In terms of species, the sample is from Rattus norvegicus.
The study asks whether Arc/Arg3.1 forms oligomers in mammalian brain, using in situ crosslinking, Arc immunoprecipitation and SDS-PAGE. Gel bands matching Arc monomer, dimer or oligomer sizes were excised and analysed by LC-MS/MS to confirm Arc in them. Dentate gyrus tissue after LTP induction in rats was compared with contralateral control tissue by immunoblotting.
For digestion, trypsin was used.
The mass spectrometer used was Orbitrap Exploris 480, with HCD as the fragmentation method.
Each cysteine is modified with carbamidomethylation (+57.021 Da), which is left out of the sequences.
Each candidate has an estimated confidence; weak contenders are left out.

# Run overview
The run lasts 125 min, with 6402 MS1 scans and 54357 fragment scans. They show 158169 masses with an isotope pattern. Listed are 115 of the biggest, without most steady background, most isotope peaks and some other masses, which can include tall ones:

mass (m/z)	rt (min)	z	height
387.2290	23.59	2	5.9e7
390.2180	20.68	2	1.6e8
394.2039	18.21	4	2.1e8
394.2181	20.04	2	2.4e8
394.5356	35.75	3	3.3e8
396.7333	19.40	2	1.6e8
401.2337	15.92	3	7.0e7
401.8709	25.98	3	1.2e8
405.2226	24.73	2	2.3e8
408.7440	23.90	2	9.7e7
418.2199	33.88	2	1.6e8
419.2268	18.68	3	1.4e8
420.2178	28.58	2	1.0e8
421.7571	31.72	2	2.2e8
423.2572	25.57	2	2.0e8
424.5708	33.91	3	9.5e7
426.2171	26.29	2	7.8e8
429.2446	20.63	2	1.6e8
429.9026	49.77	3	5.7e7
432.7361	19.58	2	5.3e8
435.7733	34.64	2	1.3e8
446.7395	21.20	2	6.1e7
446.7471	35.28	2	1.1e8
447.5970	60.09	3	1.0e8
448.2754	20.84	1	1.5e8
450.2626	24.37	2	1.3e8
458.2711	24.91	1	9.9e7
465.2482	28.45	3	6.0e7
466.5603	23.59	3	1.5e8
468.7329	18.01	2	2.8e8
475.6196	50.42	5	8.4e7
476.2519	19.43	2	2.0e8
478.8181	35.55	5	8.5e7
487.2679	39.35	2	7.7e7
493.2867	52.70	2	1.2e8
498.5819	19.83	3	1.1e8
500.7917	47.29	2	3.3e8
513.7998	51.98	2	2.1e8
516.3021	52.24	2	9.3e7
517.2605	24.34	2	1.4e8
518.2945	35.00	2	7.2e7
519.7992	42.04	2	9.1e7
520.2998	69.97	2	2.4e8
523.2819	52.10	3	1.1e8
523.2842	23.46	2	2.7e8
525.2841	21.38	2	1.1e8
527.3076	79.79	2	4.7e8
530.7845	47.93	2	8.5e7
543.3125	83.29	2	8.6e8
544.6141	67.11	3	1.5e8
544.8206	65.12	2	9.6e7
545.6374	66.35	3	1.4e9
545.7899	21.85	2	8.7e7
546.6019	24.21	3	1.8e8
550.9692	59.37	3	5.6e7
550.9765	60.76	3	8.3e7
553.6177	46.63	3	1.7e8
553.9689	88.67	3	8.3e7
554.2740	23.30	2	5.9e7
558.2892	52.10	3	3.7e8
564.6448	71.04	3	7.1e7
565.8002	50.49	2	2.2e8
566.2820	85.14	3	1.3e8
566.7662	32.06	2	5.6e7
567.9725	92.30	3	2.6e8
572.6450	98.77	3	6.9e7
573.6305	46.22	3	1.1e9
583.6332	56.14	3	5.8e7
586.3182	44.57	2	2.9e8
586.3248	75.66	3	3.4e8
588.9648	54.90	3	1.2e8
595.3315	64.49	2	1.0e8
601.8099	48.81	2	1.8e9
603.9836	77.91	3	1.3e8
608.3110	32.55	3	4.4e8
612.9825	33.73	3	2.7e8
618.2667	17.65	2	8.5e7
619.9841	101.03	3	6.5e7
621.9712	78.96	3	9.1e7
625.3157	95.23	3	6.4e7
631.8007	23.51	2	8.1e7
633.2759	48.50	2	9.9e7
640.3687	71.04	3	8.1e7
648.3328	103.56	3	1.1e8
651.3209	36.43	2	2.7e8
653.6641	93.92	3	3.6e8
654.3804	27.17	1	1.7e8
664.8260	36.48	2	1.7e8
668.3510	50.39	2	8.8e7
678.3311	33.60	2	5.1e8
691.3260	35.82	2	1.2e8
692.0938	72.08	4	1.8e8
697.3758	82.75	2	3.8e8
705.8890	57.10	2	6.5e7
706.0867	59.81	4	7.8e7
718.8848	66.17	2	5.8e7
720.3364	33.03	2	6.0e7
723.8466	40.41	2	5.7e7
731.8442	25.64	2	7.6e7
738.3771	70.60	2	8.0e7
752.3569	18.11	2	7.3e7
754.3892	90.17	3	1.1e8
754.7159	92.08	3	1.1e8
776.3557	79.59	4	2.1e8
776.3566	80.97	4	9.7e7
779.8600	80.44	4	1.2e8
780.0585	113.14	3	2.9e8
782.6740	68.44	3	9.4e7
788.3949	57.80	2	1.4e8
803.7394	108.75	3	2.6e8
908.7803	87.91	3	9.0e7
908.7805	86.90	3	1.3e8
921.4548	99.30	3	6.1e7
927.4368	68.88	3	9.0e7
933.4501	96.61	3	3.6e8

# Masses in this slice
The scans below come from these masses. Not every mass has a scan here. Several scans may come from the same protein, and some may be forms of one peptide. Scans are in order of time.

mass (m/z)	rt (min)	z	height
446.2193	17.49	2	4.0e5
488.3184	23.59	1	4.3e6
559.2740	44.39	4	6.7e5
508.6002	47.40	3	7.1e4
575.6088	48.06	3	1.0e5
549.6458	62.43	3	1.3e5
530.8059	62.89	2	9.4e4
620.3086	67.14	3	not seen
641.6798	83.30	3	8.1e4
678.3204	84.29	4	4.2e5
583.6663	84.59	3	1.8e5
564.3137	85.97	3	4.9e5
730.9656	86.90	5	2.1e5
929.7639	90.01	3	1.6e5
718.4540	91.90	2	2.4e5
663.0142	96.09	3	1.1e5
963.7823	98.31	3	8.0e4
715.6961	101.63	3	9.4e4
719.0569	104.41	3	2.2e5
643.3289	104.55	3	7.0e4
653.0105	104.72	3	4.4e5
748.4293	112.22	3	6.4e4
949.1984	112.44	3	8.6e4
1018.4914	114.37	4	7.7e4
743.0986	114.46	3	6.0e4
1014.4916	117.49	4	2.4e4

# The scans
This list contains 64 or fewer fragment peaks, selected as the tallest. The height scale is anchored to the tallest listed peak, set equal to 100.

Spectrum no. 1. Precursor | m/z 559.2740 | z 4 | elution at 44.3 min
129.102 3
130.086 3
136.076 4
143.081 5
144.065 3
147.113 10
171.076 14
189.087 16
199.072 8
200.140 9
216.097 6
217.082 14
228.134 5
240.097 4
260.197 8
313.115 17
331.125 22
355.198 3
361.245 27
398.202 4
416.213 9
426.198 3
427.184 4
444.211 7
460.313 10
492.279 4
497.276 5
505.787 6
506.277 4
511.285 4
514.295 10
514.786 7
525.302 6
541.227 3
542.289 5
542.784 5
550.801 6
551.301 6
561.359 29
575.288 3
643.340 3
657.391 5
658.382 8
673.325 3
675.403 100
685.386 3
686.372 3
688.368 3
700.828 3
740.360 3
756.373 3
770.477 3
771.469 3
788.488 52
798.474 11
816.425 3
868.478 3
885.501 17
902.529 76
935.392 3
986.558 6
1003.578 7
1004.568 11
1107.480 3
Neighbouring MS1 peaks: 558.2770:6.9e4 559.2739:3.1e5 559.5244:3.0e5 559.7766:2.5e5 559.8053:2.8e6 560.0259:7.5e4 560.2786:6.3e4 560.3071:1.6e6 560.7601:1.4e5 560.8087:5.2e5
ID: unassigned

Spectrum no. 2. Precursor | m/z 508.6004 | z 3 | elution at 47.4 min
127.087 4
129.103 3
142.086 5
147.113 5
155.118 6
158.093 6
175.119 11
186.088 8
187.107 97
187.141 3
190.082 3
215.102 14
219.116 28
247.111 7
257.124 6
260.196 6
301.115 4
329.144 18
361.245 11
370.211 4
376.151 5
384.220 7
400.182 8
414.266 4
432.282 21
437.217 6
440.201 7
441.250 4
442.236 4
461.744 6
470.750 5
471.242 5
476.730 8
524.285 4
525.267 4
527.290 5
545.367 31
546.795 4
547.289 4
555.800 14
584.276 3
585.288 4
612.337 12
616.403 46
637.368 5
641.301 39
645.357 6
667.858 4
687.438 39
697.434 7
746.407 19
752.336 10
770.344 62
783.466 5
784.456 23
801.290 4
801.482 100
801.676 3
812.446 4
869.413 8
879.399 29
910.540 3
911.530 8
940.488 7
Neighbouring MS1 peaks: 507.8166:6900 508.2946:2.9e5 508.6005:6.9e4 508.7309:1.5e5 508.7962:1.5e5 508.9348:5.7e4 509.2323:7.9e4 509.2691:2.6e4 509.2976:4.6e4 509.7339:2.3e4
ID: DGQLGLGHTEEVLR (prob. 0.90)
From: Secretion regulating guanine nucleotide exchange factor (Sergef, A0A8I6AL11)
Peak identities:
175.119	y1
645.357	y5
746.407	y6
442.236	y7^2
940.488	y8
470.750	y8^2
527.290	y9^2
555.800	y10^2
612.337	y11^2
301.115	b3
158.093	y1-17
461.744	y8-18^2
546.795	y10-18^2
547.289	y10-17^2
667.858	y12-17^2

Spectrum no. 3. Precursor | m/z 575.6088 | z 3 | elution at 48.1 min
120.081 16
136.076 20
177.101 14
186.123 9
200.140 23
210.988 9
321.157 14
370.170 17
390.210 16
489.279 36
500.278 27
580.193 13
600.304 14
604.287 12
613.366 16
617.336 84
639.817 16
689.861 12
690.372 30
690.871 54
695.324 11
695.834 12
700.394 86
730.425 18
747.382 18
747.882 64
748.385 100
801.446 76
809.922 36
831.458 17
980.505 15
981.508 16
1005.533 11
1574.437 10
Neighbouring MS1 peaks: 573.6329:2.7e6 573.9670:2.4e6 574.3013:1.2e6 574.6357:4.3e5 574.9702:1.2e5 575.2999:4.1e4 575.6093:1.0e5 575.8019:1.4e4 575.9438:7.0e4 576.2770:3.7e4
ID: YGDDEVTNTLQVQSR (prob. 0.90)
From: Rhotekin (Rtkn, Q6V7V2)
Peak identities:
390.210	y3
489.279	y4
617.336	y5
730.425	y6
831.458	y7
580.193	b5
600.304	y5-17
136.076	immonium Y

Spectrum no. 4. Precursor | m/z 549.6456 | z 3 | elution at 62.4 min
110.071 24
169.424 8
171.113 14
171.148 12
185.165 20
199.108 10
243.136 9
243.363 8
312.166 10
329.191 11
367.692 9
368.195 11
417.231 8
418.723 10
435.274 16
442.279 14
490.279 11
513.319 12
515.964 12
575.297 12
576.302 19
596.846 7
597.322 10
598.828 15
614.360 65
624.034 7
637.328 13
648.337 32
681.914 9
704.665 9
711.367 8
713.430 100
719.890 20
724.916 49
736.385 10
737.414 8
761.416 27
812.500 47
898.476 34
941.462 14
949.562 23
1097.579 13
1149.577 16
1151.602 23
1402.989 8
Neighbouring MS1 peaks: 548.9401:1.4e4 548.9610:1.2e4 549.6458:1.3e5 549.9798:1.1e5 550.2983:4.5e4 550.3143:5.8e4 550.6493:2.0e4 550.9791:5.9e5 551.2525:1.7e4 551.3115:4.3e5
ID: TPSGLELHVVTALPGR (prob. 0.99)
From: Glutathione reductase (Gsr, A0A8I6A0A3)
Peak identities:
329.191	y3
442.279	y4
513.319	y5
614.360	y6
713.430	y7
812.500	y8
949.562	y9
724.916	y14^2
515.964	y15^3
199.108	b2
312.166	y3-17
171.113	a2
243.136	int LE
597.322	int PSGLEL
110.071	immonium H

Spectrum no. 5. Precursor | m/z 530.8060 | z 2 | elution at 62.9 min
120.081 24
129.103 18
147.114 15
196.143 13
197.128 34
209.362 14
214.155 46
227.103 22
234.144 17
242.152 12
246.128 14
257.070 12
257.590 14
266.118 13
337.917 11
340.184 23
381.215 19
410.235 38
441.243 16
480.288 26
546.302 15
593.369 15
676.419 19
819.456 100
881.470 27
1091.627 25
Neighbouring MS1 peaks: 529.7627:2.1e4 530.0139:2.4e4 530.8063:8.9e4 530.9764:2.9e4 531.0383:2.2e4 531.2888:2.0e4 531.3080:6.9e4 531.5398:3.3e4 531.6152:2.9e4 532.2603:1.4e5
ID: QLPEIVFSK (prob. 0.99)
From: Protein GPR107 (Gpr107, D3ZWZ9)
Peak identities:
147.114	y1
234.144	y2
381.215	y3
480.288	y4
593.369	y5
819.456	y7
410.235	y7^2
242.152	b2
129.103	y1-18
214.155	a2
227.103	int PE
120.081	immonium F

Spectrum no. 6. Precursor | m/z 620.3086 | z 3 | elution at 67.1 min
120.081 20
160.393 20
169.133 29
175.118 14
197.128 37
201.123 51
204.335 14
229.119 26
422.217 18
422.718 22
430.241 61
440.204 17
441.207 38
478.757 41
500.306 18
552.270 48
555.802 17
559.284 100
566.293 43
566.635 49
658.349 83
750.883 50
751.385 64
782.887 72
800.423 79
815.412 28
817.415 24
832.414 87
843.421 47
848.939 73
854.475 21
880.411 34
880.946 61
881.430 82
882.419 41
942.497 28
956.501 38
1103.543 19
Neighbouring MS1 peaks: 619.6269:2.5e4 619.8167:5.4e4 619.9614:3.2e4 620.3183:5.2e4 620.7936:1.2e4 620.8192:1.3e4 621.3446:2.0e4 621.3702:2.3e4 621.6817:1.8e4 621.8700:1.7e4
ID: not identified

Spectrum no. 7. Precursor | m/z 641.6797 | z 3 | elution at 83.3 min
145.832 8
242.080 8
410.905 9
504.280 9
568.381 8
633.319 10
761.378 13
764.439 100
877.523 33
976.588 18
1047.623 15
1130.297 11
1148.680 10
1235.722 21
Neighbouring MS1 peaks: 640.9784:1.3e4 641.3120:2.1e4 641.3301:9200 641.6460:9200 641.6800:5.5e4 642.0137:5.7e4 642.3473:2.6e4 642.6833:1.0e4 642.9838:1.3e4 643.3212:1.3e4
ID: DSLGSDISTAVIPHELIR (prob. 0.90)
From: Suppressor of fused homolog (Sufu, Q4V8C6)
Peak identities:
764.439	y6
877.523	y7
976.588	y8
1047.623	y9
1148.680	y10
1235.722	y11

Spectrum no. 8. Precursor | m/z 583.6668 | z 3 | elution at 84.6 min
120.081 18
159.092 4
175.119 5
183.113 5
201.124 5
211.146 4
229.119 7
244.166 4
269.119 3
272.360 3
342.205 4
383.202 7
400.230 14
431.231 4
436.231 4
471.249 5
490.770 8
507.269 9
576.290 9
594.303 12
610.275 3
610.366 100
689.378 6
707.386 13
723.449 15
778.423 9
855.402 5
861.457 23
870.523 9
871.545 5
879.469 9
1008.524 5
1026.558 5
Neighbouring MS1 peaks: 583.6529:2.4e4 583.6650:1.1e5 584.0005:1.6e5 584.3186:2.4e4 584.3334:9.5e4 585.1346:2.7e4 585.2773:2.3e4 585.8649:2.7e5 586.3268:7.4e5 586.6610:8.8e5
ID: HGQLASLATFLPLPQR (prob. 0.99)
From: Secretion regulating guanine nucleotide exchange factor (Sergef, A0A8I6AL11)
Peak identities:
175.119	y1
400.230	y3
610.366	y5
723.449	y6
870.523	y7
436.231	b4
507.269	b5
594.303	b6
707.386	b7
778.423	b8
879.469	b9
383.202	y3-17
576.290	b6-18
689.378	b7-18
861.457	b9-18
431.231	b9-18^2
1008.524	b10-18
183.113	int SL-18
201.124	int SL
211.146	int LP
120.081	immonium F

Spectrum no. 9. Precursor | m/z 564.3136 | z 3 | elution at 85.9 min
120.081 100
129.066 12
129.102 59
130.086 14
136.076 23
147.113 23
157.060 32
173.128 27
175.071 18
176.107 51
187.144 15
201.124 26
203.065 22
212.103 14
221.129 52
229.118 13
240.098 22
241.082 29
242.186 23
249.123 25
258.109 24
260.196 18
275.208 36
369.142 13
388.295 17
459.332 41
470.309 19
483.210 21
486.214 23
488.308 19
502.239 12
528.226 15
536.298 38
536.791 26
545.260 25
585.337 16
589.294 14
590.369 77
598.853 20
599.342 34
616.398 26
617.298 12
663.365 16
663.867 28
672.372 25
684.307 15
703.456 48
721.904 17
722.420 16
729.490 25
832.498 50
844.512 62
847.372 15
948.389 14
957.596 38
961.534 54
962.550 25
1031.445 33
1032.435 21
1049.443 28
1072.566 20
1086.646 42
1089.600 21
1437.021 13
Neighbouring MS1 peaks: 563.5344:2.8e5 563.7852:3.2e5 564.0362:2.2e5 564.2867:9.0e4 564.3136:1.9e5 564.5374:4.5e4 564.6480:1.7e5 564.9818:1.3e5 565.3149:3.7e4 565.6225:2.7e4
ID: FTVEQEIDLKDILK (prob. 0.99)
From: Neuroserpin (Serpini1, Q9JLD2)
Peak identities:
147.113	y1
260.196	y2
187.144	y3^2
488.308	y4
616.398	y5
729.490	y6
844.512	y7
957.596	y8
1086.646	y9
672.372	y11^2
721.904	y12^2
249.123	b2
129.102	y1-18
130.086	y1-17
242.186	y2-18
598.853	y10-18^2
599.342	y10-17^2
663.365	y11-18^2
663.867	y11-17^2
221.129	a2
120.081	immonium F

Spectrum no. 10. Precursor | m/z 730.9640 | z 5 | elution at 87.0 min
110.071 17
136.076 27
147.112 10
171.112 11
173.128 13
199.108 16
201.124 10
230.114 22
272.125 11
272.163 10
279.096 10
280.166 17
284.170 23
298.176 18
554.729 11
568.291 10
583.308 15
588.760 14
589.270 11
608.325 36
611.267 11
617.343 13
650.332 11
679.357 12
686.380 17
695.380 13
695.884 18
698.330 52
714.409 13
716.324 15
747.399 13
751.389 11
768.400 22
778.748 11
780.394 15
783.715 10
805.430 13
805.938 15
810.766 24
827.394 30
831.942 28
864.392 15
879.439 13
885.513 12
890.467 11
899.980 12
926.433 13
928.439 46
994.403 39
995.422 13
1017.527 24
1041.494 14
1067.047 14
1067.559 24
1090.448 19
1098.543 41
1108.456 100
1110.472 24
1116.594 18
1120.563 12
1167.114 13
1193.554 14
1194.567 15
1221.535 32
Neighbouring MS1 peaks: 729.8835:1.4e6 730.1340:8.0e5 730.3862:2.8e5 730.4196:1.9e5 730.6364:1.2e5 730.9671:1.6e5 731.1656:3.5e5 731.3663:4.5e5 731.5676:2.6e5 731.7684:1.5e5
ID: EDSRLDYDNIPTVVFSHPPIGTVGLTEDEAVHK (prob. 0.90)
From: Glutathione reductase (Gsr, A0A8I6A0A3)
Peak identities:
147.112	y1
284.170	y2
827.394	y7
928.439	y8
1098.543	y10
831.942	y16^2
1017.527	y19^2
1067.047	y20^2
1116.594	y21^2
1167.114	y22^2
810.766	y23^3
716.324	b6
994.403	b8
1108.456	b9
554.729	b9^2
1221.535	b10
611.267	b10^2
926.433	b16^2
1090.448	b9-18
171.112	int IG
173.128	int TV-28
199.108	int PT
201.124	int TV
272.163	int IGT
279.096	int DY
280.166	int PTV-18
298.176	int PTV
110.071	immonium H
136.076	immonium Y

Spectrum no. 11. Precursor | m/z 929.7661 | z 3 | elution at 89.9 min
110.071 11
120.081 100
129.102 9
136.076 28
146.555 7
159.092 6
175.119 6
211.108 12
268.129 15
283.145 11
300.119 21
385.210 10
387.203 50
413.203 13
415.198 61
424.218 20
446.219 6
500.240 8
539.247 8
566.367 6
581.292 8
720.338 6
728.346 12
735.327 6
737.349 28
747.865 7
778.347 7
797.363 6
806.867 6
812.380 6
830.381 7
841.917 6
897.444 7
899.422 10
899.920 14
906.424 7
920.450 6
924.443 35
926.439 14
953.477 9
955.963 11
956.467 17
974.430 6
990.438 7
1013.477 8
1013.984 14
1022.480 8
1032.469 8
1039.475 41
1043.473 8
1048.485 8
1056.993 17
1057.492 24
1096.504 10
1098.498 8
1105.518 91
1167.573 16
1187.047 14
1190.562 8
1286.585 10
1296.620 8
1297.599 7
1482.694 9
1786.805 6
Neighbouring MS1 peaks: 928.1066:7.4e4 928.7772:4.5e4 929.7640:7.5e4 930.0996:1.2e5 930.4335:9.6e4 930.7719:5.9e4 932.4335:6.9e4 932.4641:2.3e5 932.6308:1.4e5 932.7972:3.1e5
ID: unassigned

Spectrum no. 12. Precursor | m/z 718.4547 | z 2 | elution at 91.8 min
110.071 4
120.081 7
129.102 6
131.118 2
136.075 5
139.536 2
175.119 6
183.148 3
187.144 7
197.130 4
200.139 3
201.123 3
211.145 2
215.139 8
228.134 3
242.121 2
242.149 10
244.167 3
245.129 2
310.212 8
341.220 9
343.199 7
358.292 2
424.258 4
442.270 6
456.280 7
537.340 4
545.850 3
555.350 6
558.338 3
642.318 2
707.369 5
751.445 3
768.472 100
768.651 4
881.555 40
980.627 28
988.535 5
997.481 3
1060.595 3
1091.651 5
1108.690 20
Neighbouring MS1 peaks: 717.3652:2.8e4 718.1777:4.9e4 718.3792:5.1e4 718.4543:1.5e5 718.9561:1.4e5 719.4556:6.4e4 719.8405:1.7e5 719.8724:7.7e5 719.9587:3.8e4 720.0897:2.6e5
ID: LTIQVIPIQALAR (prob. 0.99)
From: Isoform 2 of Glial fibrillary acidic protein (Gfap, P47819-2)
Peak identities:
175.119	y1
558.338	y5
768.472	y7
881.555	y8
980.627	y9
1108.690	y10
215.139	b2
456.280	b4
555.350	b5
751.445	y7-17
1091.651	y10-17
197.130	b2-18
310.212	b3-18
537.340	b5-18
187.144	a2
183.148	int IP-28
200.139	int QV-28
211.145	int IP
228.134	int QV
242.149	int IQ
341.220	int IQV
343.199	int TIQ

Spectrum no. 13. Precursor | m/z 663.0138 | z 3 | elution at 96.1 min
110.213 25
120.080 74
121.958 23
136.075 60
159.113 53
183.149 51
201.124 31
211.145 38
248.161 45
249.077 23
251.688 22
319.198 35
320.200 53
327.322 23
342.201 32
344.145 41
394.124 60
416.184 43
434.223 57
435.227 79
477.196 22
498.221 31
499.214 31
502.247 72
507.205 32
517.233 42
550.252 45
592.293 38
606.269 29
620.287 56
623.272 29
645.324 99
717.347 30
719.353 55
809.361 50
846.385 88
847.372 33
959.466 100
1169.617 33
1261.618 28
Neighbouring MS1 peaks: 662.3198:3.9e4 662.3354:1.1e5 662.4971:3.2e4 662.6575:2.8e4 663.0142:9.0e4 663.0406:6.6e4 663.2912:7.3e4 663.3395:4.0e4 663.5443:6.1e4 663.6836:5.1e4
ID: YDDILVVPIIENTPEEK (prob. 0.99)
From: Methylthioribulose-1-phosphate dehydratase (Apip, D3ZUI1)
Peak identities:
502.247	y4
717.347	y6
846.385	y7
959.466	y8
1169.617	y10
394.124	b3
507.205	b4
620.287	b5
719.353	b6
592.293	a5
342.201	int DIL
344.145	int DDI
136.075	immonium Y

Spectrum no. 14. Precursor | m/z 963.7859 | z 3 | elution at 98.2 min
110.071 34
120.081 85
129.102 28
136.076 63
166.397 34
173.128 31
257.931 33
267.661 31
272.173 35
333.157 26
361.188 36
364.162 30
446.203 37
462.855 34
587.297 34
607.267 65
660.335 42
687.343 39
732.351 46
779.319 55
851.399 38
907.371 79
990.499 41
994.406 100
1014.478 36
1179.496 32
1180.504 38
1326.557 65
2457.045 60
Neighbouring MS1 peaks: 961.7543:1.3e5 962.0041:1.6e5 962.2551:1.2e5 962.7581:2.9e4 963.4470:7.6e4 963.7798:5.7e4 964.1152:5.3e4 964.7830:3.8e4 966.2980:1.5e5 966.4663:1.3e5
ID: no reliable match

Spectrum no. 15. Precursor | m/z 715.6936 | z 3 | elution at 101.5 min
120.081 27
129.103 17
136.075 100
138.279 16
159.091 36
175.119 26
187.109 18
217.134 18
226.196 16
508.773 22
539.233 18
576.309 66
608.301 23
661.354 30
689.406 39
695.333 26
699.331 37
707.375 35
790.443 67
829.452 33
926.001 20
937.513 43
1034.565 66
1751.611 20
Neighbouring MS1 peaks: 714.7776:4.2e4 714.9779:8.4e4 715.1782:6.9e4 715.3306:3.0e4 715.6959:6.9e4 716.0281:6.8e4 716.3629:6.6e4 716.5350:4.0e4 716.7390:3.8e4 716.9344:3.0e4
ID: AGELEQAPEWPFTLSISNR (prob. 0.90)
From: Rhotekin (Rtkn, Q6V7V2)
Peak identities:
175.119	y1
576.309	y5
790.443	y7
937.513	y8
1034.565	y9
699.331	b7
120.081	immonium F
159.091	immonium W

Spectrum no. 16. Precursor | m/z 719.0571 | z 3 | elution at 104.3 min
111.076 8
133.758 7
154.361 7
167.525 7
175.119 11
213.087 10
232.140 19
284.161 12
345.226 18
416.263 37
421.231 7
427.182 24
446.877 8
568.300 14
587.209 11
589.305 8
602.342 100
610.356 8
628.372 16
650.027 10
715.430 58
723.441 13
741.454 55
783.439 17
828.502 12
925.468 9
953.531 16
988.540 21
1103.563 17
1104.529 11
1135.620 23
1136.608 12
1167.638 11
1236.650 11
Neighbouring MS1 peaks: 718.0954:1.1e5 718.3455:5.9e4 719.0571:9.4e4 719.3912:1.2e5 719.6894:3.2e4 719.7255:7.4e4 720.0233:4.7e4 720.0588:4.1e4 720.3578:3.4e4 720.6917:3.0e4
ID: KPTVTTIPDVDCLLWAIGR (prob. 0.99)
From: Glutathione reductase (Gsr, A0A8I6A0A3)
Peak identities:
175.119	y1
232.140	y2
345.226	y3
416.263	y4
602.342	y5
715.430	y6
828.502	y7
988.540	y8
1103.563	y9
628.372	b6
741.454	b7
953.531	b9
1167.638	b11
610.356	b6-18
723.441	b7-18
213.087	int PD
427.182	int PDVD

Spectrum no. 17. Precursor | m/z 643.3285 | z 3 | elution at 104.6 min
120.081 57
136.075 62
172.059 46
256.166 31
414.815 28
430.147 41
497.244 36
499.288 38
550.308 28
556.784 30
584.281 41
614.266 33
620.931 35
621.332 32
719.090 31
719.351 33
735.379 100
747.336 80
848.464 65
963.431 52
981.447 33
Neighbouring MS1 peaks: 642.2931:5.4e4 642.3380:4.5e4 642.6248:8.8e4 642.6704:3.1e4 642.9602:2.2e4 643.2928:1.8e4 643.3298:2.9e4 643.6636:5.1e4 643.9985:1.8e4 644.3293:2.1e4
ID: RQPDSYFSVLNAFLDR (prob. 0.99)
From: Cysteine protease ATG4B (Atg4b, A0A0G2QC33)
Peak identities:
550.308	y4
621.332	y5
735.379	y6
848.464	y7
497.244	b4
584.281	b5
747.336	b6
981.447	b8
963.431	b8-18
719.351	a6
120.081	immonium F
136.075	immonium Y

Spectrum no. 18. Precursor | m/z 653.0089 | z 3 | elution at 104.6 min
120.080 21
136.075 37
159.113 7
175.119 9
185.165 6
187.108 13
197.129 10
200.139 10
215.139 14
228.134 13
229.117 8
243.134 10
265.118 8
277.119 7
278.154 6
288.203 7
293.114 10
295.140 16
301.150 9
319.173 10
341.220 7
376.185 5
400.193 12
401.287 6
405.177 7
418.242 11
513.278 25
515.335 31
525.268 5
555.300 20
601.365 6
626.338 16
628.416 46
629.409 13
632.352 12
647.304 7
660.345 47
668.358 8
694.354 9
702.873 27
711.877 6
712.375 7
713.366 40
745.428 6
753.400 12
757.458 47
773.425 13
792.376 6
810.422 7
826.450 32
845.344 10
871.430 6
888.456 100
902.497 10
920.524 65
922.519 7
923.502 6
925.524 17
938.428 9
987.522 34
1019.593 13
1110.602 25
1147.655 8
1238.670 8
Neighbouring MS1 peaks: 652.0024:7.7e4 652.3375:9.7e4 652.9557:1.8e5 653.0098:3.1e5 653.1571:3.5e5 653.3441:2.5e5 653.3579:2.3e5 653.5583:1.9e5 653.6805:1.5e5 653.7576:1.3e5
ID: ELFEQYGAVYEINILR (prob. 0.99)
From: CUGBP Elav-like family member 1 (Celf1, Q4QQT3)
Peak identities:
175.119	y1
288.203	y2
401.287	y3
515.335	y4
628.416	y5
757.458	y6
920.524	y7
1019.593	y8
1147.655	y10
243.134	b2
647.304	b5
938.428	b8
215.139	a2
228.134	int GAV
341.220	int INI
405.177	int FEQ
120.080	immonium F
136.075	immonium Y

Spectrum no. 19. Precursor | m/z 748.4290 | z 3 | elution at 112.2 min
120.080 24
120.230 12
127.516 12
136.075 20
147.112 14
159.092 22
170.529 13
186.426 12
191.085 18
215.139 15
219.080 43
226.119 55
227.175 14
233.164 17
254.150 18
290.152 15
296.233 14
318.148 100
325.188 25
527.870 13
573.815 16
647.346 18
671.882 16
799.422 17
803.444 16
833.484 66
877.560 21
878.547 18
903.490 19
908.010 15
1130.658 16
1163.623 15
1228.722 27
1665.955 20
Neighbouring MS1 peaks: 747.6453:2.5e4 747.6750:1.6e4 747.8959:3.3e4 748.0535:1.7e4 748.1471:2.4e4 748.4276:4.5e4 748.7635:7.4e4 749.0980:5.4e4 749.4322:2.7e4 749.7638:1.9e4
ID: M[Oxidation]AVLFPQVIVDHPFLFLIK (prob. 0.90)
From: Neuroserpin (Serpini1, Q9JLD2)
Peak identities:
147.112	y1
877.560	y7
1228.722	y10
1665.955	y14
833.484	y14^2
219.080	b2
318.148	b3
254.150	b3-64
191.085	a2
290.152	a3
226.119	int PQ
227.175	int LI
325.188	int PQV
120.080	immonium F

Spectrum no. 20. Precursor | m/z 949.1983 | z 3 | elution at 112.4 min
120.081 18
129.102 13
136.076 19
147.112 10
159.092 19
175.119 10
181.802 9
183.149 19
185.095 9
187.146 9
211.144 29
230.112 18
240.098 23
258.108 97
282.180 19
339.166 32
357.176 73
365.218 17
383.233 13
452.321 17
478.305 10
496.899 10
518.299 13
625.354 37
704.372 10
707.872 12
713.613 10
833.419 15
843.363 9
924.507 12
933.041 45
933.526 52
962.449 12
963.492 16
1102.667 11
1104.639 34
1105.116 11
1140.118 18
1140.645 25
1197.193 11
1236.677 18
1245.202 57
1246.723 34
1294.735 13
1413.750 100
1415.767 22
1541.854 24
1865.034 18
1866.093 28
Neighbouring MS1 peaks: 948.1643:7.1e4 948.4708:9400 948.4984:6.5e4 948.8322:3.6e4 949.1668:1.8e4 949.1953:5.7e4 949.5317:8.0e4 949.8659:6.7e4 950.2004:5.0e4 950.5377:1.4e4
ID: QEVPLATLEPLLKPQLIEEWANSVK (prob. 0.99)
From: Neuroserpin (Serpini1, Q9JLD2)
Peak identities:
147.112	y1
518.299	y5
704.372	y6
833.419	y7
962.449	y8
1413.750	y12
1541.854	y13
1865.034	y16
933.041	y16^2
1104.639	y19^2
1140.118	y20^2
1245.202	y22^2
1294.735	y23^2
258.108	b2
357.176	b3
129.102	y1-18
924.507	y16-17^2
1236.677	y22-17^2
240.098	b2-18
339.166	b3-18
1866.093	b17-18
230.112	a2
183.149	int PL-28
211.144	int PL
282.180	int PLA
452.321	int PLLK
625.354	int PLATLE
159.092	immonium W

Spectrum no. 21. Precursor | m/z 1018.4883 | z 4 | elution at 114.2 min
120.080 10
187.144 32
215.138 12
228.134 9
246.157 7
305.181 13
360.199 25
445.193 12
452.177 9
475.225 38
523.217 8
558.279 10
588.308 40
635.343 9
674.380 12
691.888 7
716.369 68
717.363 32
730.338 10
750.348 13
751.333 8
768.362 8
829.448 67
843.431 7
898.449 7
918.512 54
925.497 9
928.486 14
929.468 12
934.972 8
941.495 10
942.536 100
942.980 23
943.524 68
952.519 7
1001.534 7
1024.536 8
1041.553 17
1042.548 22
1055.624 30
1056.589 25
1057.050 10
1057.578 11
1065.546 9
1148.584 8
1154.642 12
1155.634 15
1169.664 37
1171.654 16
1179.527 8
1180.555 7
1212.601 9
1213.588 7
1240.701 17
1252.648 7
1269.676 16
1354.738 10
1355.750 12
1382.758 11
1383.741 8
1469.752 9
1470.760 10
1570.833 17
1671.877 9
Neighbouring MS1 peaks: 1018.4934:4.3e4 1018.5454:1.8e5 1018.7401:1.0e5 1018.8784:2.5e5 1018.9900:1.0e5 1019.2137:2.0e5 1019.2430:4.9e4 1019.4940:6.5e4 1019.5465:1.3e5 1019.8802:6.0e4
ID: EGPEGANLFIYHLPQEFGDQDLLQM[Oxidation]FM[Oxidation]PFGNVVSAK (prob. 0.60); alternatively other (prob. 0.40)
From: CUGBP Elav-like family member 1 (Celf1, Q4QQT3), if the peptide is right
Peak identities:
305.181	y3
674.380	y7
918.512	y9
1065.546	y10
1212.601	y11
768.362	b8
898.449	b16^2
1179.527	b21^2
452.177	b5-18
523.217	b6-18
750.348	b8-18
751.333	b8-17
120.080	immonium F

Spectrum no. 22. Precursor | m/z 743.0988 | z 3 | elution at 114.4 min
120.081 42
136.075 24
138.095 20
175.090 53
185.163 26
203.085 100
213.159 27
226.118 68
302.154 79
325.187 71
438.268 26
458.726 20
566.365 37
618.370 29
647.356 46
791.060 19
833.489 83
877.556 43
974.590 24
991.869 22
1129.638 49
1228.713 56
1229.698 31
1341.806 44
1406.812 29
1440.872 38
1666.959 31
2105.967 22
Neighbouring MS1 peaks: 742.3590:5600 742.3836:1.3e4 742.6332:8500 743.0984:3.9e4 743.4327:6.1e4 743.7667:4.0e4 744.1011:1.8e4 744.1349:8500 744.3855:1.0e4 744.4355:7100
Relative to scan 19, this peptide measures about 15.99 Da lighter. Shared peaks include that scan's y7, y10 and y14^2. Moved by the same mass: that scan's b2 to 203.085, b3 to 302.154.
ID: MAVLFPQVIVDHPFLFLIK (prob. 0.90)
From: Neuroserpin (Serpini1, Q9JLD2)
Peak identities:
877.556	y7
1129.638	y9
1228.713	y10
1341.806	y11
1440.872	y12
833.489	y14^2
203.085	b2
302.154	b3
175.090	a2
185.163	int VL-28
213.159	int VL
226.118	int PQ
325.187	int PQV
618.370	int PFLFL
120.081	immonium F

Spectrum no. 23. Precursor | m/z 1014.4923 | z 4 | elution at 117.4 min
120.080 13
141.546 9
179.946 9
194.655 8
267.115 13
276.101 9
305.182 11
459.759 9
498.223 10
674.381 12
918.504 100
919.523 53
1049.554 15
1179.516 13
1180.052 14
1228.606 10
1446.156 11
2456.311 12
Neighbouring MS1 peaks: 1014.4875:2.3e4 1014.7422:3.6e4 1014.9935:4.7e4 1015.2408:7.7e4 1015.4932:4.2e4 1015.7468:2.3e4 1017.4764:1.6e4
ID: EGPEGANLFIYHLPQEFGDQDLLQM[Oxidation]FMPFGNVVSAK (prob. 0.55); alternatively other (prob. 0.45)
From: CUGBP Elav-like family member 1 (Celf1, Q4QQT3), if the peptide is right
Peak identities:
305.182	y3
674.381	y7
918.504	y9
459.759	y9^2
1049.554	y10
1179.516	b21^2
276.101	int QM[Oxidation]
120.080	immonium F

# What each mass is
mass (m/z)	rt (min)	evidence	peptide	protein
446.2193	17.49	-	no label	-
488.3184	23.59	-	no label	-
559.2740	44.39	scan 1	no label	-
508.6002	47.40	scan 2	DGQLGLGHTEEVLR	Sergef
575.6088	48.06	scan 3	YGDDEVTNTLQVQSR	Rtkn
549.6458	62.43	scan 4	TPSGLELHVVTALPGR	Gsr
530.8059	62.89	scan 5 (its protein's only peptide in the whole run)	QLPEIVFSK	Gpr107 (rests on one peptide)
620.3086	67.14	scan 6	no label	-
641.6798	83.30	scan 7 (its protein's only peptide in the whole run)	DSLGSDISTAVIPHELIR	Sufu (rests on one peptide)
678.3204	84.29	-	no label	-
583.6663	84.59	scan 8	HGQLASLATFLPLPQR	Sergef
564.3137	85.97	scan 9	FTVEQEIDLKDILK	Serpini1
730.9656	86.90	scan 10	EDSRLDYDNIPTVVFSHPPIGTVGLTEDEAVHK	Gsr
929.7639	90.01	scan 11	no label	-
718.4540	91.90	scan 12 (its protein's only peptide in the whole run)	LTIQVIPIQALAR	Gfap (rests on one peptide)
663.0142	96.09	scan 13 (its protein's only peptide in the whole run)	YDDILVVPIIENTPEEK	Apip (rests on one peptide)
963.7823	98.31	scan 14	no label	-
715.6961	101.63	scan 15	AGELEQAPEWPFTLSISNR	Rtkn
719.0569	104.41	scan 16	KPTVTTIPDVDCLLWAIGR	Gsr
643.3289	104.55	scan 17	RQPDSYFSVLNAFLDR	Atg4b
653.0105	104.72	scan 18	ELFEQYGAVYEINILR	Celf1
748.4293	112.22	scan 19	M[Oxidation]AVLFPQVIVDHPFLFLIK	Serpini1
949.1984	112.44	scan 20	QEVPLATLEPLLKPQLIEEWANSVK	Serpini1
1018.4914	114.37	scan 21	EGPEGANLFIYHLPQEFGDQDLLQM[Oxidation]FM[Oxidation]PFGNVVSAK (uncertain)	Celf1, if the peptide is right
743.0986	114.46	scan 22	MAVLFPQVIVDHPFLFLIK	Serpini1
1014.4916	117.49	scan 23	EGPEGANLFIYHLPQEFGDQDLLQM[Oxidation]FMPFGNVVSAK (uncertain)	Celf1, if the peptide is right

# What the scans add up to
- Scans 2 and 8: 2 peptides of Secretion regulating guanine nucleotide exchange factor (Sergef, A0A8I6AL11). These scans cover residues 78-91 and 241-256 of its 454 residues.
- Scans 3 and 15: 2 peptides of Rhotekin (Rtkn, Q6V7V2). These scans cover residues 355-388 of its 548 residues.
- Scans 4, 10 and 16: 3 peptides of Glutathione reductase (Gsr, A0A8I6A0A3). These scans cover residues 281-315 and 382-414 of its 502 residues.
- Scans 9, 19, 20 and 22: 3 peptides of Neuroserpin (Serpini1, Q9JLD2). These scans cover residues 260-284, 295-308 and 363-381 of its 410 residues.